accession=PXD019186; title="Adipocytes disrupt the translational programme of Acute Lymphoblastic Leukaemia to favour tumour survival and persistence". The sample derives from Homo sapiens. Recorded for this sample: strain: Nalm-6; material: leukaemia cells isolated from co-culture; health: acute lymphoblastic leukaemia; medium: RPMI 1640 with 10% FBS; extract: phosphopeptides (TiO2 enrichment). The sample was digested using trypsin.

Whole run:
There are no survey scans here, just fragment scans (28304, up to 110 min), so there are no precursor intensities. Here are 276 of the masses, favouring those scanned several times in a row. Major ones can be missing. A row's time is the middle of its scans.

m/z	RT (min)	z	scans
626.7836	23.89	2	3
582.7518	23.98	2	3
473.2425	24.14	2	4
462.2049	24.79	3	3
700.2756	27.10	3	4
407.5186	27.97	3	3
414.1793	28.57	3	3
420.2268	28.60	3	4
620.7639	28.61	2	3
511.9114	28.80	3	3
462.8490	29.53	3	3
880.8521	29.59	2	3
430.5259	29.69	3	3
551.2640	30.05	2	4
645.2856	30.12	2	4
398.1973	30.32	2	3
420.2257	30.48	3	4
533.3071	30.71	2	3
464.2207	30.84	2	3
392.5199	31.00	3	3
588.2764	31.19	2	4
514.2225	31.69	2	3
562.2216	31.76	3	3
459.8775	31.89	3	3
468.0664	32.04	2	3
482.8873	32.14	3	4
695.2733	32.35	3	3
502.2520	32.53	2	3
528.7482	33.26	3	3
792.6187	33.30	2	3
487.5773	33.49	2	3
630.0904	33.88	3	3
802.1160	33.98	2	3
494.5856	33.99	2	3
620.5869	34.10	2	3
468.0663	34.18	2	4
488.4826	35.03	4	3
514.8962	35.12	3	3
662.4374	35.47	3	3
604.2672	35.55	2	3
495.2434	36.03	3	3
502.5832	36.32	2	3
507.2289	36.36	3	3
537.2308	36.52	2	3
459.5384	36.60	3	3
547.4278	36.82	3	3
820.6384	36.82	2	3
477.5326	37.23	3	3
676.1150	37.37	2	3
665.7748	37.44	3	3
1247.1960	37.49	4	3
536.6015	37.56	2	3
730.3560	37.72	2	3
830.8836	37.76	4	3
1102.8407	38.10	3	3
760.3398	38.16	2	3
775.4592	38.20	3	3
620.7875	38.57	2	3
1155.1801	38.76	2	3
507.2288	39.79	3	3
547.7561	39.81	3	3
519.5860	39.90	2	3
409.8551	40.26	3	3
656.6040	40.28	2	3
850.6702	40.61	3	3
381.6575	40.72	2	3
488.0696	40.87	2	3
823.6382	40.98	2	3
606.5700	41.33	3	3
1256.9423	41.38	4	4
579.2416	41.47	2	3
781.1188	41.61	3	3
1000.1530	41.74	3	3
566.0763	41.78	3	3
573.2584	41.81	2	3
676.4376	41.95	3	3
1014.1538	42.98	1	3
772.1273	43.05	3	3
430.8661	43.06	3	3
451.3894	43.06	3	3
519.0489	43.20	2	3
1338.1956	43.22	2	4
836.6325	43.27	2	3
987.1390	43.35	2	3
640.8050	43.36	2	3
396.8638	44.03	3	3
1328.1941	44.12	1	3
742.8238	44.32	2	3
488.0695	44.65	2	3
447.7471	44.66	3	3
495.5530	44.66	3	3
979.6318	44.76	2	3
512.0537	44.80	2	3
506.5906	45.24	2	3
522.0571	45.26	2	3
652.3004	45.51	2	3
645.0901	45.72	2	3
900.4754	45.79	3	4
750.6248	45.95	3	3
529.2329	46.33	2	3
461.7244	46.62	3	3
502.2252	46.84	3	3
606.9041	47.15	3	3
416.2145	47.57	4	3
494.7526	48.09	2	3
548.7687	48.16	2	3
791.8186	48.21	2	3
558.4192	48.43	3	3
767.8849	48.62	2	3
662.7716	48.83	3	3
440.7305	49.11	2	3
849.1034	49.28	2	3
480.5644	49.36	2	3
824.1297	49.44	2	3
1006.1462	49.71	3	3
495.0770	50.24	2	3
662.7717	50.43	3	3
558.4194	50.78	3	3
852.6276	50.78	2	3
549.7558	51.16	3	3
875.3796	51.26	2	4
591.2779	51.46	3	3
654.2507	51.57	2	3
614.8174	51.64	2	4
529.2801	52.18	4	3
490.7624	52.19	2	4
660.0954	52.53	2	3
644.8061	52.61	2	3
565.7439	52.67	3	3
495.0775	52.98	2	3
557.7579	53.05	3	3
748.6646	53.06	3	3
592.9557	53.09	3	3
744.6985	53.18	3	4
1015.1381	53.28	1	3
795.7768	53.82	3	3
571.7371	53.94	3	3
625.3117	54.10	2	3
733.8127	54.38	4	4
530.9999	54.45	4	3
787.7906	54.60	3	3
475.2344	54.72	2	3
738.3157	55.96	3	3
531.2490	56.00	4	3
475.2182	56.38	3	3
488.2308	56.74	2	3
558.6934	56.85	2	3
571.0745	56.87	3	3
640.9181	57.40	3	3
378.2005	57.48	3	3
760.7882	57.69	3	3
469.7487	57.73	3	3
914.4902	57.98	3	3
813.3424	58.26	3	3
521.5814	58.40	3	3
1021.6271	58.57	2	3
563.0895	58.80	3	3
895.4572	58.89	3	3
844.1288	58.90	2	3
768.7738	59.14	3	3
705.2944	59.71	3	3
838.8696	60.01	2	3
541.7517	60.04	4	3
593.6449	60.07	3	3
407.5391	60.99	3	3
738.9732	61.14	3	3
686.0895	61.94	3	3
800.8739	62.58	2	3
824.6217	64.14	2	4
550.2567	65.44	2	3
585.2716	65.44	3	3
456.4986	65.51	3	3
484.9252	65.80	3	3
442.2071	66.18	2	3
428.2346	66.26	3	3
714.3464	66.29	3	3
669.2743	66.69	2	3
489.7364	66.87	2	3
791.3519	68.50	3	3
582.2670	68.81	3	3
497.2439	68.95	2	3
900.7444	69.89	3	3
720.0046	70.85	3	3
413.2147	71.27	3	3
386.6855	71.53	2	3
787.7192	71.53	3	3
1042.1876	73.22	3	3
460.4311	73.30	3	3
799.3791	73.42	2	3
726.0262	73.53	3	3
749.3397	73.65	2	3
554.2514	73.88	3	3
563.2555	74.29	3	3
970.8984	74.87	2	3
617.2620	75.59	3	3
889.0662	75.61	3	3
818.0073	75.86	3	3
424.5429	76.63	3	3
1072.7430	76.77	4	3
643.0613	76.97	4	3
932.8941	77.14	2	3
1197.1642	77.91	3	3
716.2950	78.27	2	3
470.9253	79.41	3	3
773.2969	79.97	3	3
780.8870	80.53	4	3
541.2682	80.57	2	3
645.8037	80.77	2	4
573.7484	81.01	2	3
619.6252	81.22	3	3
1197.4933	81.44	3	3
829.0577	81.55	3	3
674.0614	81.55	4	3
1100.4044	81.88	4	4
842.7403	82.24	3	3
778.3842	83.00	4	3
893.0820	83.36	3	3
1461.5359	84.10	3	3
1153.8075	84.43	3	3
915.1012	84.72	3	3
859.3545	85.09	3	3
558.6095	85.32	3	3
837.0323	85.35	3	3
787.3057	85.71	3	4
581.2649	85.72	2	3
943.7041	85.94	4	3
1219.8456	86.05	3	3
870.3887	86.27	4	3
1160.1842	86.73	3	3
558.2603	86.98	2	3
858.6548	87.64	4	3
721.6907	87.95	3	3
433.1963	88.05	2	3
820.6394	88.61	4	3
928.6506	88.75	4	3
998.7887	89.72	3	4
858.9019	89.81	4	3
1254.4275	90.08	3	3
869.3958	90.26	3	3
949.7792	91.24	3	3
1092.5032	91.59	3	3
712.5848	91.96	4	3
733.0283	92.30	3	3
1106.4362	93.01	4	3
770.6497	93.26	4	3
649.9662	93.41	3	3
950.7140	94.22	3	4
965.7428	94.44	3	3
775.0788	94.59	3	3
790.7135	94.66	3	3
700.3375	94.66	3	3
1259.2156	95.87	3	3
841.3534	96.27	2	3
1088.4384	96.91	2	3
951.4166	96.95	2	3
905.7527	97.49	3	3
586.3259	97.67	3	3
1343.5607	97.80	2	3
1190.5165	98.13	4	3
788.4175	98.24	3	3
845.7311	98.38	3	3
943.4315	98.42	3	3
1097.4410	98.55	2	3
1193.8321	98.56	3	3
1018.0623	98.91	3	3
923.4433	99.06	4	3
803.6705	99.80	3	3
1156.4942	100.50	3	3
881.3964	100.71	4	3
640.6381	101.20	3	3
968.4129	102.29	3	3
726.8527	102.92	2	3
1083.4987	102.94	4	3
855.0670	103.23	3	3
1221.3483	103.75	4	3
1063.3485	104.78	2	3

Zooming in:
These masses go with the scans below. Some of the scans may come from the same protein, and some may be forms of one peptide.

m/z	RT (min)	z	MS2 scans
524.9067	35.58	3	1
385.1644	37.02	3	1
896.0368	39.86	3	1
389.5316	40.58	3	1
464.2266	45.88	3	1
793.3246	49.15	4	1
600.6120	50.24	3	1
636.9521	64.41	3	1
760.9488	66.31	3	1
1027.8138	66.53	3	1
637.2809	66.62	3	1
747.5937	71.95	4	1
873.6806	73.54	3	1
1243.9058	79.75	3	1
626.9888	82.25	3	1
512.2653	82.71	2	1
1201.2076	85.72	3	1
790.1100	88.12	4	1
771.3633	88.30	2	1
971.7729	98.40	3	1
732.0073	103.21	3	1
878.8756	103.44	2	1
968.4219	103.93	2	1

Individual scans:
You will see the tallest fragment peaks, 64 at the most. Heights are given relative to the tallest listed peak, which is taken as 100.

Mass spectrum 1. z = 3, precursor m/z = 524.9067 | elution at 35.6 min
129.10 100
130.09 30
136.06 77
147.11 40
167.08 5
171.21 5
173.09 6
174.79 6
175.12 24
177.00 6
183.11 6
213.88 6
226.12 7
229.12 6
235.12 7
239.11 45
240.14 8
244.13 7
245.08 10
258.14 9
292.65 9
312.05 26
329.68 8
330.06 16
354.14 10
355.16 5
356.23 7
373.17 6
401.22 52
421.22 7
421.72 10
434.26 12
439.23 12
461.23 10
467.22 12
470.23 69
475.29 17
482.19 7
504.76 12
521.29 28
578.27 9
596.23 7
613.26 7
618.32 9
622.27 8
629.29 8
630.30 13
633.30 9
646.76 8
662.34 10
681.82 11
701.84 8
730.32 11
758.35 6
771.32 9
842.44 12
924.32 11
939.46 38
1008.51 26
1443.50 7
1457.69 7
ID: IDTHPS(+79.97)PSHSSTVK
Confidence: confident
Annotation:
ion	m/z
y1-H2O	129.10
y1-NH3	130.09
y1	147.11
b2	229.12
y6++	329.68
DTH internal	354.14
y8++	421.72
y4	434.26
a4	439.23
b4	467.22
y10-H3PO4++	504.76
y5	521.29
y11-H2O++	613.26
y11++	622.27
b6-H3PO4	633.30
y13++	730.32
y8	842.44
y10-H3PO4	1008.51

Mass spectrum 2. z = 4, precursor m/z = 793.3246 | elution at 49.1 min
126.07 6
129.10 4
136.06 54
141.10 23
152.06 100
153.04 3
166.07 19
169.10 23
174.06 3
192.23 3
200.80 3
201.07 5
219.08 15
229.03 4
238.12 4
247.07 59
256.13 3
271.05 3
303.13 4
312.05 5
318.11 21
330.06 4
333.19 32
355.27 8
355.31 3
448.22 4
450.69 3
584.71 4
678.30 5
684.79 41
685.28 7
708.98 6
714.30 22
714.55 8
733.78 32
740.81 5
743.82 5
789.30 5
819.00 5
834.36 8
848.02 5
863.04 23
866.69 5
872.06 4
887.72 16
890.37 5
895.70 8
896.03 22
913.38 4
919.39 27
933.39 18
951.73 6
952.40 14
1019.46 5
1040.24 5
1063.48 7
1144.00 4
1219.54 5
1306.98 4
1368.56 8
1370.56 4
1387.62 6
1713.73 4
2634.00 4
ID: MDAPASGSAC(+57.02)SGLNKQEPGGSHGS(+79.97)ETEDTGR
Confidence: probable
Annotation:
ion	m/z
a2	219.08
PAS-H2O internal	238.12
b2	247.07
PAS internal	256.13
ASGS internal	303.13
b3	318.11
y3	333.19
y4	448.22
y10++	584.71
y6	678.30
y14-H3PO4++	684.79
y14++	733.78
y15-H2O++	789.30
y25+++	866.69
y26+++	895.70
y26+++ isotope	896.03
y27+++	919.39
y9-H3PO4	933.39
y28+++	951.73
y20-H3PO4++	1019.46
y14-H3PO4	1368.56
b28-H3PO4++	1370.56

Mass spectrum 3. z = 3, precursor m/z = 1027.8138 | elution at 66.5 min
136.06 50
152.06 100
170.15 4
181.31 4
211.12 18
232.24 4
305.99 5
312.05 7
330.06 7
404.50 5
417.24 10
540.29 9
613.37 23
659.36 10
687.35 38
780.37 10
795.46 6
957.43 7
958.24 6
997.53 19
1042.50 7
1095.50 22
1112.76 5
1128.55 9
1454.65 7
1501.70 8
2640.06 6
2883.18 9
ID: ARPSQFPEQSSSAQQNGSVSDIS(+79.97)PVQAAK
Confidence: probable
Annotation:
ion	m/z
b2-NH3	211.12
y4	417.24
b5	540.29
y6	613.37
a6	659.36
b6	687.35
y7	780.37
y10-H3PO4	997.53
y10	1095.50
b10	1128.55
b14	1501.70

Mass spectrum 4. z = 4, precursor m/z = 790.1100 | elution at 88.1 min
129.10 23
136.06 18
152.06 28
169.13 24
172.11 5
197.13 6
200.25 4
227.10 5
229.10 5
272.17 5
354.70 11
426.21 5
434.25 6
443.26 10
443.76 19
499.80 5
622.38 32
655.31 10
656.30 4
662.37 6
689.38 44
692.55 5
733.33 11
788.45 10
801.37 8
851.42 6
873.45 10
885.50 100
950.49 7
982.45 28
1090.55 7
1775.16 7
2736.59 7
ID: VKEEHLDVAS(+79.97)PDKAS(+79.97)S(+79.97)PELPVSVENIK
Confidence: likely
Annotation:
ion	m/z
y1-H2O	129.10
PV-CO internal	169.13
PV internal	197.13
PE internal	227.10
b7++	426.21
y8-H2O++	434.25
y8++	443.26
y9++	499.80
y6	689.38
y7	788.45
b7	851.42
y8	885.50
b8	950.49
b10-H3PO4	1090.55

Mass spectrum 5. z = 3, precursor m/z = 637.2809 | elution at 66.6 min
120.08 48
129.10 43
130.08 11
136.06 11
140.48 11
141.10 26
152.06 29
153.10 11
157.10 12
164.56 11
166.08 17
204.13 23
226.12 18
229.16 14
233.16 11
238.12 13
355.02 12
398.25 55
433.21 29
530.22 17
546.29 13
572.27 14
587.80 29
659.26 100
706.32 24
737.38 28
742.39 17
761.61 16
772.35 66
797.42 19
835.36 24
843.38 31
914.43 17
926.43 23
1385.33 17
ID: EREDEIATMEC(+57.02)INN(+0.98)GK
Confidence: probable
Other contenders: EREDEIATMEC(+57.02)IN(+0.98)NGK - unlikely
The site of the modification is ambiguous.
Annotation under the best match:
ion	m/z
y1-H2O	129.10
y1-NH3	130.08
y2	204.13
y4	433.21
b4	530.22
y5	546.29
b5	659.26
y6	706.32
b6	772.35
y7	835.36
b7	843.38

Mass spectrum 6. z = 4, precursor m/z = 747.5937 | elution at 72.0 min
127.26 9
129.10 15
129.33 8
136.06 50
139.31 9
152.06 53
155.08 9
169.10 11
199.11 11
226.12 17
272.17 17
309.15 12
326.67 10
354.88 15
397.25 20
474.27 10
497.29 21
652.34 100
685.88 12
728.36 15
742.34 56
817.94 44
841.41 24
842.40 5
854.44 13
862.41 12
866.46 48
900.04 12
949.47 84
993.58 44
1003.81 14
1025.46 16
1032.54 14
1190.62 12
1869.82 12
ID: (+42.01)-ADANKAEVPGATGGDS(+79.97)PHLQPAEPPGEPR
Confidence: likely
Other contenders: (+42.01)-ADANKAEVPGAT(+79.97)GGDSPHLQPAEPPGEPR - unlikely
The site of the modification is ambiguous.
Annotation under the best match:
ion	m/z
PGA internal	226.12
y2	272.17
y6++	326.67
y6	652.34
b7	742.34
b8	841.41
y9	949.47
y20++	1025.46
y11	1190.62

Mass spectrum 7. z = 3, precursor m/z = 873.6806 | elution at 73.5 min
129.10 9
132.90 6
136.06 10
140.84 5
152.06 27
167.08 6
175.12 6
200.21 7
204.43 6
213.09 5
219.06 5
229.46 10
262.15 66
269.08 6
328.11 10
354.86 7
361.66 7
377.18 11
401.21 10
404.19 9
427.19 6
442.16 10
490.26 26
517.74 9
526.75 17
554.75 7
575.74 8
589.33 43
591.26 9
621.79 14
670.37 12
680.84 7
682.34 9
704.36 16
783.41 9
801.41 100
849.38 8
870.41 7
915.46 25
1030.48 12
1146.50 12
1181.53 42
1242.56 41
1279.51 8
ID: KQHYLS(+79.97)S(+79.97)EDEPDDNPDVLDSR
Confidence: likely
Other contenders: KQHY(+79.97)LS(+79.97)SEDEPDDNPDVLDSR - unlikely; KQHY(+79.97)LSS(+79.97)EDEPDDNPDVLDSR - unlikely
The site of the modification is ambiguous.
Annotation under the best match:
ion	m/z
y1	175.12
PD internal	213.09
y2	262.15
PDD internal	328.11
y3	377.18
y7++	401.21
PDDN internal	442.16
y4	490.26
b9-H3PO4++	575.74
y5	589.33
y11++	621.79
b5	670.37
y6	704.36
y7-H2O	783.41
y7	801.41
y8	915.46
y9	1030.48
y11	1242.56
b10-H3PO4	1279.51

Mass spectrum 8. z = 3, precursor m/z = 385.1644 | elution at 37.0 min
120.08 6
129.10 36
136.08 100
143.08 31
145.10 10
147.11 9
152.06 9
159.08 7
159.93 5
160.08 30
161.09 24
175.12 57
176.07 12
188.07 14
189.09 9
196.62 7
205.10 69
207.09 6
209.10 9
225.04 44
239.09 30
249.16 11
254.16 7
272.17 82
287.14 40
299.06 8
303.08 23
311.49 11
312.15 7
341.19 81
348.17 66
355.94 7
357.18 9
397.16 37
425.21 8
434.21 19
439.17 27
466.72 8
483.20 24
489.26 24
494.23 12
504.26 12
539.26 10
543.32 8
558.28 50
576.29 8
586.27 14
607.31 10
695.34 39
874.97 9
ID: STTAHS(+79.97)WQR
Confidence: confident
Annotation:
ion	m/z
a2	161.09
y1	175.12
b2	189.09
y5-H3PO4++	348.17
y5++	397.16
y7-H3PO4++	434.21
y7++	483.20
y3	489.26
y4-H3PO4	558.28
y5-H3PO4	695.34

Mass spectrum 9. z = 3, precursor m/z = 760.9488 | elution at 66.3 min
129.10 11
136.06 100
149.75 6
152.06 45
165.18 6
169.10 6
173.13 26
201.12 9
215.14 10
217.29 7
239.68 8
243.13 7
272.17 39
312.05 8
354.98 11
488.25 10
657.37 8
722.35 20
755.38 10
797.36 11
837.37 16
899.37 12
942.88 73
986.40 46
ID: LSS(+79.97)SDRYSDAS(+79.97)DDSFSEPR
Confidence: unlikely
Other contenders: LSSS(+79.97)DRYSDAS(+79.97)DDSFSEPR - unlikely; LSS(+79.97)SDRYS(+79.97)DASDDSFSEPR - unlikely; LSSS(+79.97)DRYS(+79.97)DASDDSFSEPR - unlikely
The site of the modification is ambiguous.
Annotation under the best match:
ion	m/z
a2	173.13
b2	201.12
y2	272.17
y4	488.25
y6	722.35
y7	837.37

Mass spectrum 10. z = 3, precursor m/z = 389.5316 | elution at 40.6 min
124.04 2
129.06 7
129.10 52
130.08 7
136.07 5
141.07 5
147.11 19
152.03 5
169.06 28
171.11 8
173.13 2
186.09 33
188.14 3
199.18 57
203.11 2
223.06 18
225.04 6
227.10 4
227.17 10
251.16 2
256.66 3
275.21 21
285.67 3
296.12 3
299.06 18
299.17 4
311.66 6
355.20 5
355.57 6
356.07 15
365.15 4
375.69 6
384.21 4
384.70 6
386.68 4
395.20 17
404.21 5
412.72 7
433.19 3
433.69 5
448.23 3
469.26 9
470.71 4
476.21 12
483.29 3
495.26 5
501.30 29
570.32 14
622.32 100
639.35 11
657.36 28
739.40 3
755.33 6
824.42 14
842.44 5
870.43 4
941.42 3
ID: ILGQSS(+79.97)PEKK
Confidence: confident
Annotation:
ion	m/z
y1-NH3	130.08
y1	147.11
a2	199.18
b2	227.17
y4++	251.16
y2	275.21
y5-H3PO4++	285.67
LGQ internal	299.17
PEK internal	355.20
y7-H2O++	433.19
y7-NH3++	433.69
y8++	470.71
y4-H2O	483.29
y4	501.30
y5-H3PO4	570.32
y6-H3PO4	657.36
y6	755.33
y8-H3PO4	842.44

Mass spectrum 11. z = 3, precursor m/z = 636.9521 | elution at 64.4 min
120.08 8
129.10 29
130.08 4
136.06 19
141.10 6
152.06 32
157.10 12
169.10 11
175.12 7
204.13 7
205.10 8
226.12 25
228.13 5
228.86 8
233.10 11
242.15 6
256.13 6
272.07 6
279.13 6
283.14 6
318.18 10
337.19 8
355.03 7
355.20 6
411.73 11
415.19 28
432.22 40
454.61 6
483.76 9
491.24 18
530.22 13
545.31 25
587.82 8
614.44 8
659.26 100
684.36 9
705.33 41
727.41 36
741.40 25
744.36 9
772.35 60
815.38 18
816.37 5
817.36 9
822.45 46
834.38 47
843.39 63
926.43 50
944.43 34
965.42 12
Against scan 5, the neutral mass is about 0.99 Da lighter. The peaks in common include that scan's b4, b5, b6, b7 and y2. Shifted by that mass: scan 5's y4 to 432.22, y5 to 545.31, y6 to 705.33, y7 to 834.38.
ID: EREDEIATMEC(+57.02)INNGK
Confidence: confident
Annotation:
ion	m/z
y1-H2O	129.10
y1-NH3	130.08
y2	204.13
TM-CO internal	205.10
IN internal	228.13
TM internal	233.10
y3	318.18
b3	415.19
y4	432.22
b4	530.22
y5	545.31
b5	659.26
y6	705.33
b6	772.35
y7-H2O	816.37
y7-NH3	817.36
y7	834.38
b7	843.39
b8-H2O	926.43
b8	944.43
y8	965.42

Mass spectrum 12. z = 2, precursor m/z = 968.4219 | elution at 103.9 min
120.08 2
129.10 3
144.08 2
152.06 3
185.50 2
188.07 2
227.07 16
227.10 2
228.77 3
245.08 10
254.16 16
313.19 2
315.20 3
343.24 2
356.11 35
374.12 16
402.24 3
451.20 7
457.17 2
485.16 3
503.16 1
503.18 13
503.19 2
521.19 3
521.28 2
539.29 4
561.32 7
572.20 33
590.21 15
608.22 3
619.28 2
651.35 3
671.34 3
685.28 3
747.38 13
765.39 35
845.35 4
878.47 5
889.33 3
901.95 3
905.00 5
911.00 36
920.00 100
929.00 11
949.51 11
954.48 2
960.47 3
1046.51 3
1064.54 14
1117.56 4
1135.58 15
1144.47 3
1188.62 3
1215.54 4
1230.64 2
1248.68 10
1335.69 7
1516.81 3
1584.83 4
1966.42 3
ID: (+42.01)-SDEFS(+79.97)LADALPEHSPAK
Confidence: likely
Other contenders: (+42.01)-S(+79.97)DEFSLADALPEHSPAK - unlikely
The site of the modification is ambiguous.
Annotation under the best match:
ion	m/z
imm. F	120.08
y1-H2O	129.10
b2-H2O	227.07
PE internal	227.10
b2	245.08
y3	315.20
b3-H2O	356.11
b3	374.12
y4	402.24
PEHS internal	451.20
b4-H2O	503.18
b4	521.19
y5-H2O	521.28
y5	539.29
b5-H3PO4	590.21
PEHSPA internal	619.28
y7-H2O	747.38
y7	765.39
y8	878.47
y9	949.51
y10-H2O	1046.51
y10	1064.54
y11-H2O	1117.56
y11	1135.58
y12-H2O	1230.64
y12	1248.68

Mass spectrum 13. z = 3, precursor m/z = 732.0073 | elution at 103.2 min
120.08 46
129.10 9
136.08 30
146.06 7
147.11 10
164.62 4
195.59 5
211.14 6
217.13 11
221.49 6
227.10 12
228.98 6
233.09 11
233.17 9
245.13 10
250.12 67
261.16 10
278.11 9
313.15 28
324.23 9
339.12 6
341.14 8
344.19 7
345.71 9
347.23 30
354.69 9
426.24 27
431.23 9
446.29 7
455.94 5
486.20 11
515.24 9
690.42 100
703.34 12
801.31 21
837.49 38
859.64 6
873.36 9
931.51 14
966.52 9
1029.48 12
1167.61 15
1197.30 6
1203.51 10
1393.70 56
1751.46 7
ID: NYDS(+79.97)KIPENSEFPFVSLK
Confidence: confident
Annotation:
ion	m/z
imm. F	120.08
y1-H2O	129.10
imm. Y	136.08
y1	147.11
IP internal	211.14
FP-CO internal	217.13
PE internal	227.10
FP internal	245.13
a2	250.12
b2	278.11
PEN internal	341.14
y6++	345.71
y3	347.23
PFVS internal	431.23
y4	446.29
y6	690.42
b6-H3PO4	703.34
b6	801.31
y7	837.49
y8	966.52
y10	1167.61
y12	1393.70

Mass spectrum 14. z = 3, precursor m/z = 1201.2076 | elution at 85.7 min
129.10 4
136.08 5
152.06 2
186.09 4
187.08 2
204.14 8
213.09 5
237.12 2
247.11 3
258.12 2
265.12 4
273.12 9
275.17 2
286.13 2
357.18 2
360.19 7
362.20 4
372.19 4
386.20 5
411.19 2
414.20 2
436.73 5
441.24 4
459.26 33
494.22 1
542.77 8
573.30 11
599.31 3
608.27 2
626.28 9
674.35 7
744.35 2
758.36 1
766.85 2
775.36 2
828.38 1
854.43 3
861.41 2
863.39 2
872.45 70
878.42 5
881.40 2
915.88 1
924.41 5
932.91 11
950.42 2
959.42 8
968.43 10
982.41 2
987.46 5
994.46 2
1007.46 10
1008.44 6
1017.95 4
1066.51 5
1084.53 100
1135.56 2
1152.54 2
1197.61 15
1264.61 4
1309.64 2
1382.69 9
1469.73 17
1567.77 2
ID: YTLENKEEGSLS(+79.97)DTEADAVSGQLPDPTTNPSAGK
Confidence: possible
Other contenders: YTLENKEEGSLSDT(+79.97)EADAVSGQLPDPTTNPSAGK - possible; YTLENKEEGS(+79.97)LSDTEADAVSGQLPDPTTNPSAGK - unlikely
The site of the modification is ambiguous.
Annotation under the best match:
ion	m/z
y1-H2O	129.10
imm. Y	136.08
GQ internal	186.09
y2	204.14
PD internal	213.09
a2	237.12
b2-H2O	247.11
b2	265.12
SGQ internal	273.12
y3	275.17
LEN internal	357.18
b3-H2O	360.19
y4	362.20
ENK internal	372.19
SGQL internal	386.20
PDPT internal	411.19
PTTN internal	414.20
y9++	436.73
y5-H2O	441.24
y5	459.26
y11++	542.77
y6	573.30
y12++	599.31
PDPTTN internal	626.28
y7	674.35
b14-H3PO4++	775.36
y9-H2O	854.43
b7-NH3	861.41
y9	872.45
b7	878.42
b16-NH3++	915.88
b17-H3PO4++	932.91
b18-H3PO4++	968.43
y10	987.46
b8	1007.46
b19-H3PO4++	1017.95
y11-H2O	1066.51
y11	1084.53
y12	1197.61
b11	1264.61
y14	1382.69
y15	1469.73

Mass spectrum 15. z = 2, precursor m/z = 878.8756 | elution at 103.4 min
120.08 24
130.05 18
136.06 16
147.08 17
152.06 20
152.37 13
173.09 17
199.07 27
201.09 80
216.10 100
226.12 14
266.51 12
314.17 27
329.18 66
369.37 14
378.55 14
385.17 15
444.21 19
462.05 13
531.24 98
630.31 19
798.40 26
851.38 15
ID: EALFDGGGGGPAVSDLS(+79.97)Q
Confidence: confident
Annotation:
ion	m/z
imm. F	120.08
y1-NH3	130.05
y1	147.08
a2	173.09
b2	201.09
y2-H3PO4	216.10
GPA internal	226.12
b3	314.17
y3-H3PO4	329.18
y4-H3PO4	444.21
y5-H3PO4	531.24
y6-H3PO4	630.31
y8-H3PO4	798.40

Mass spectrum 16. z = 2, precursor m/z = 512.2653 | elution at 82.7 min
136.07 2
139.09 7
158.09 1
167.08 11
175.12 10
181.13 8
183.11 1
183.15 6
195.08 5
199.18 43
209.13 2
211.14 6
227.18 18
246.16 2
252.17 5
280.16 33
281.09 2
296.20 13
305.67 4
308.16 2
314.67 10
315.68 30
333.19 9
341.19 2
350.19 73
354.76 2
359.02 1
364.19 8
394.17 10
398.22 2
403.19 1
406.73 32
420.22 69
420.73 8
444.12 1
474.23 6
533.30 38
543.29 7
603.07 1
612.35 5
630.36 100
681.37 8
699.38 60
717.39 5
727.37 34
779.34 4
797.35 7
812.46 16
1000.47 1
ID: LLS(+79.97)PLSSAR
Confidence: confident
Annotation:
ion	m/z
y1-NH3	158.09
y1	175.12
a2	199.18
b2	227.18
y2	246.16
LS(+79.97) internal	281.09
b3-H3PO4	296.20
y6++	315.68
y3	333.19
y7-H3PO4++	350.19
b3	394.17
y4-NH3	403.19
y8-H3PO4++	406.73
y4	420.22
y5	533.30
y6-H2O	612.35
y6	630.36
y7-H3PO4	699.38
y7-H2O	779.34
y7	797.35
y8-H3PO4	812.46

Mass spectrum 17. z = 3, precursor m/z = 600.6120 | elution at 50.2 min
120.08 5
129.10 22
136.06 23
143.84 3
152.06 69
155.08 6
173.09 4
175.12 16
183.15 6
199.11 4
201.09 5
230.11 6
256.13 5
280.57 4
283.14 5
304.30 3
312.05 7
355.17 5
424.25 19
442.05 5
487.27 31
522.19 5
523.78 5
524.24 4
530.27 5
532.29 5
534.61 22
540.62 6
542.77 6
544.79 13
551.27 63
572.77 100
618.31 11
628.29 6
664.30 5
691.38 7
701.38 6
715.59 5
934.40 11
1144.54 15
ID: EATQPEPIY(+79.97)AESTKR
Confidence: probable
Annotation:
ion	m/z
a2	173.09
y1	175.12
b2	201.09
y8++	524.24
y9++	572.77
y10-H2O++	628.29
y6	691.38
y7	934.40
y9	1144.54

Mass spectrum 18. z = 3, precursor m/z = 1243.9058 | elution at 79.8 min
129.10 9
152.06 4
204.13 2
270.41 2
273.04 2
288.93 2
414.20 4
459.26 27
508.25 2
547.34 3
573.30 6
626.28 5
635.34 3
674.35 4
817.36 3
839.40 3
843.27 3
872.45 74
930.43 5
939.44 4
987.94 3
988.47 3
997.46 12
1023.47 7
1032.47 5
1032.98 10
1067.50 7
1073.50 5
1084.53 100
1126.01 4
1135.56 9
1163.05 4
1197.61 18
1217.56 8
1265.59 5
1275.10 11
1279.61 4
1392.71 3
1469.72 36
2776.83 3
ID: KYTLENKEEGSLS(+79.97)DTEADAVSGQLPDPTTNPSAGK
Confidence: possible
Other contenders: KYTLENKEEGSLSDT(+79.97)EADAVSGQLPDPTTNPSAGK - unlikely
The site of the modification is ambiguous.
Annotation under the best match:
ion	m/z
y1-H2O	129.10
y2	204.13
PTTN internal	414.20
y5	459.26
y6	573.30
PDPTTN internal	626.28
b5	635.34
y7	674.35
b15-H3PO4++	839.40
y9	872.45
b17-H3PO4++	939.44
b19-H3PO4++	1032.47
b19-H3PO4++ isotope	1032.98
y11-NH3	1067.50
y11	1084.53
b9	1135.56
y12	1197.61
b11	1279.61
b12	1392.71
y15	1469.72

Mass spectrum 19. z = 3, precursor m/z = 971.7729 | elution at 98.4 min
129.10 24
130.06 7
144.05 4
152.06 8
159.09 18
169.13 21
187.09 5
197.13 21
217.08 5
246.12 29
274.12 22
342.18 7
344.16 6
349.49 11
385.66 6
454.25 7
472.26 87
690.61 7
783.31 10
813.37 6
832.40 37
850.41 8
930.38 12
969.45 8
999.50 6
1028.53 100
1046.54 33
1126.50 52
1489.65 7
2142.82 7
ID: SWSEESLKPSDNEQGLPVFSGS(+79.97)PPMK
Confidence: possible
Other contenders: SWSEESLKPSDNEQGLPVFS(+79.97)GSPPMK - unlikely
The site of the modification is ambiguous.
Annotation under the best match:
ion	m/z
y1-H2O	129.10
imm. W	159.09
PV-CO internal	169.13
PV internal	197.13
SE internal	217.08
a2	246.12
b2	274.12
y4-H2O	454.25
y4	472.26
y7	783.31
y8-H3PO4	832.40
y8	930.38
y10-H3PO4	1028.53
y10	1126.50
b13	1489.65

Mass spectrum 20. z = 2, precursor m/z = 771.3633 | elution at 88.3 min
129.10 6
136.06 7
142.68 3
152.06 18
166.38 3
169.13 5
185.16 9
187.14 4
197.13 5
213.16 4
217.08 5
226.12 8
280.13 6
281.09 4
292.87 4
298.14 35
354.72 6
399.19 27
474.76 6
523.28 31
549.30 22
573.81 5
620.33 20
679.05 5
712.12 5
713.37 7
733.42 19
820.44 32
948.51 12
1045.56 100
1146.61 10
ID: S(+79.97)LDTPQSLASLSSR
Confidence: confident
Annotation:
ion	m/z
DT internal	217.08
PQ internal	226.12
b2	281.09
b3-H3PO4	298.14
b4-H3PO4	399.19
y9++	474.76
y10++	523.28
y5	549.30
y11++	573.81
y6	620.33
y7	733.42
y8	820.44
y9	948.51
y10	1045.56
y11	1146.61

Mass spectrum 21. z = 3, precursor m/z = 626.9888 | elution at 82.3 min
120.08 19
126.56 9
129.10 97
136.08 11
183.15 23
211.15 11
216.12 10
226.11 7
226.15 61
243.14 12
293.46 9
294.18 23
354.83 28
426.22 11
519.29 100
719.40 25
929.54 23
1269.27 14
ID: KNS(+79.97)WEPKPITVPQFK
Confidence: probable
Annotation:
ion	m/z
imm. F	120.08
y1-H2O	129.10
PI-CO internal	183.15
PI internal	211.15
b2-NH3	226.11
b2	243.14
y2	294.18
y4	519.29
y6	719.40
y8	929.54

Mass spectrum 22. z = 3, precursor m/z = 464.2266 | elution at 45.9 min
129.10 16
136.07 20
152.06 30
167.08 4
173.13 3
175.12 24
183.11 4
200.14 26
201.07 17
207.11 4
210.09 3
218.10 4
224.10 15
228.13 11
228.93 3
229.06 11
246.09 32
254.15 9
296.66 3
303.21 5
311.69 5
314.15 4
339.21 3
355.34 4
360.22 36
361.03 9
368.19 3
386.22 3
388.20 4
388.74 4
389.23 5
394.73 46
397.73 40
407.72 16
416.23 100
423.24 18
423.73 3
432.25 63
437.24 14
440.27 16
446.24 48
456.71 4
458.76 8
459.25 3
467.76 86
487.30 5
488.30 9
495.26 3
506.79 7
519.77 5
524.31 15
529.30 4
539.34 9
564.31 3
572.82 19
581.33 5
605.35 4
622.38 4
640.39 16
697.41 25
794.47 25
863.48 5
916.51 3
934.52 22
ID: MNIAS(+79.97)PGTVHKR
Confidence: confident
Annotation:
ion	m/z
y1	175.12
NI-CO internal	200.14
a2	218.10
NI internal	228.13
b2-NH3	229.06
b2	246.09
y2	303.21
y5-H2O++	311.69
y7-H2O++	388.74
y7++	397.73
y3-NH3	423.24
y8-H3PO4++	432.25
y3	440.27
y9-H3PO4++	467.76
y10-H3PO4++	524.31
y4	539.34
y11-H3PO4++	581.33
y5-H2O	622.38
y5	640.39
y6	697.41
y7	794.47
y8-H3PO4	863.48
y9-H3PO4	934.52

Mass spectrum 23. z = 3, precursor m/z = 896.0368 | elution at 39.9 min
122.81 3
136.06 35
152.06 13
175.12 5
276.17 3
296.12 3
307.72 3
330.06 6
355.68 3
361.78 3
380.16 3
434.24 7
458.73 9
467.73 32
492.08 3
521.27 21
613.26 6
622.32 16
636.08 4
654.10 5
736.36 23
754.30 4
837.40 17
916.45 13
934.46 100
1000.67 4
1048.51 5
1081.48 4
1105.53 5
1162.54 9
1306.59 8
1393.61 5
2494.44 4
ID: ASPSENNAGGGS(+79.97)PSSGSGGNPTNTSGTTR
Confidence: likely
Other contenders: ASPSENNAGGGSPS(+79.97)SGSGGNPTNTSGTTR - unlikely; AS(+79.97)PSENNAGGGSPSSGSGGNPTNTSGTTR - unlikely
The site of the modification is ambiguous.
Annotation under the best match:
ion	m/z
y1	175.12
y2	276.17
y4	434.24
y9-H2O++	458.73
y9++	467.73
y5	521.27
PSENNA internal	613.26
y6	622.32
y7	736.36
b8-NH3	754.30
y8	837.40
y9-H2O	916.45
y9	934.46
y10	1048.51
y11	1105.53
y12	1162.54
y14	1306.59
y15	1393.61

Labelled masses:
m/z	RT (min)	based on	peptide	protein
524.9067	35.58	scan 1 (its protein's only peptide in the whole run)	IDTHPS(+79.97)PSHSSTVK	THOC2 (rests on one peptide)
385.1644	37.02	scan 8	STTAHS(+79.97)WQR	GPATCH8
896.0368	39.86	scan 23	ASPSENNAGGGS(+79.97)PSSGSGGNPTNTSGTTR (site uncertain)	SNRK
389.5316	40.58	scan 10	ILGQSS(+79.97)PEKK	ARID4A
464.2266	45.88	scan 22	MNIAS(+79.97)PGTVHKR	SNRK
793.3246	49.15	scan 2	MDAPASGSAC(+57.02)SGLNKQEPGGSHGS(+79.97)ETEDTGR	GPATCH8
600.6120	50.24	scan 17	EATQPEPIY(+79.97)AESTKR	PRAG1
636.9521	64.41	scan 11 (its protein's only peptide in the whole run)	EREDEIATMEC(+57.02)INNGK	ALDH9A1 (rests on one peptide)
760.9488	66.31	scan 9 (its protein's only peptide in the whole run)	LSS(+79.97)SDRYSDAS(+79.97)DDSFSEPR (only a guess)	CTPS2, if the peptide is right (rests on one peptide)
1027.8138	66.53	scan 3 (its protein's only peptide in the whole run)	ARPSQFPEQSSSAQQNGSVSDIS(+79.97)PVQAAK	KIF2A (rests on one peptide)
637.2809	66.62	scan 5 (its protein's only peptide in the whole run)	EREDEIATMEC(+57.02)INN(+0.98)GK (site uncertain)	ALDH9A1 (rests on one peptide)
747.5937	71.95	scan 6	(+42.01)-ADANKAEVPGATGGDS(+79.97)PHLQPAEPPGEPR (site uncertain)	MYEF2
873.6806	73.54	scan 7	KQHYLS(+79.97)S(+79.97)EDEPDDNPDVLDSR (site uncertain)	BOD1L1
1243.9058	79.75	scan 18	KYTLENKEEGSLS(+79.97)DTEADAVSGQLPDPTTNPSAGK (site uncertain)	LRRC47
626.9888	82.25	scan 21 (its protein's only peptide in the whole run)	KNS(+79.97)WEPKPITVPQFK	DOP1B (rests on one peptide)
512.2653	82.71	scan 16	LLS(+79.97)PLSSAR	RAVER1
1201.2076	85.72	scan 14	YTLENKEEGSLS(+79.97)DTEADAVSGQLPDPTTNPSAGK (site uncertain)	LRRC47
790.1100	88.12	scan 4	VKEEHLDVAS(+79.97)PDKAS(+79.97)S(+79.97)PELPVSVENIK (uncertain)	L3MBTL2, if the peptide is right
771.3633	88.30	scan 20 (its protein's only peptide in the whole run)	S(+79.97)LDTPQSLASLSSR	WWC3 (rests on one peptide)
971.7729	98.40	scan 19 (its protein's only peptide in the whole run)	SWSEESLKPSDNEQGLPVFSGS(+79.97)PPMK (uncertain)	BCOR, if the peptide is right (rests on one peptide)
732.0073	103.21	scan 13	NYDS(+79.97)KIPENSEFPFVSLK	RSBN1L
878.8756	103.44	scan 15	EALFDGGGGGPAVSDLS(+79.97)Q	CRAMP1
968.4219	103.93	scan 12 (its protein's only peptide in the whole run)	(+42.01)-SDEFS(+79.97)LADALPEHSPAK (site uncertain)	MAPK1IP1L (rests on one peptide)

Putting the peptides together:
- Scans 2 and 8: 2 peptides of G patch domain-containing protein 8 (GPATCH8, Q9UKJ3). These scans cover residues 630-660 and 976-984 of its 1502 residues.
- Scans 14 and 18: 2 peptides of Leucine-rich repeat-containing protein 47 (LRRC47, Q8N1G4). These scans cover residues 508-542 of its 583 residues.
- Scans 22 and 23: 2 peptides of SNF-related serine/threonine-protein kinase (SNRK, Q9NRH2). These scans cover residues 514-525 and 596-624 of its 765 residues.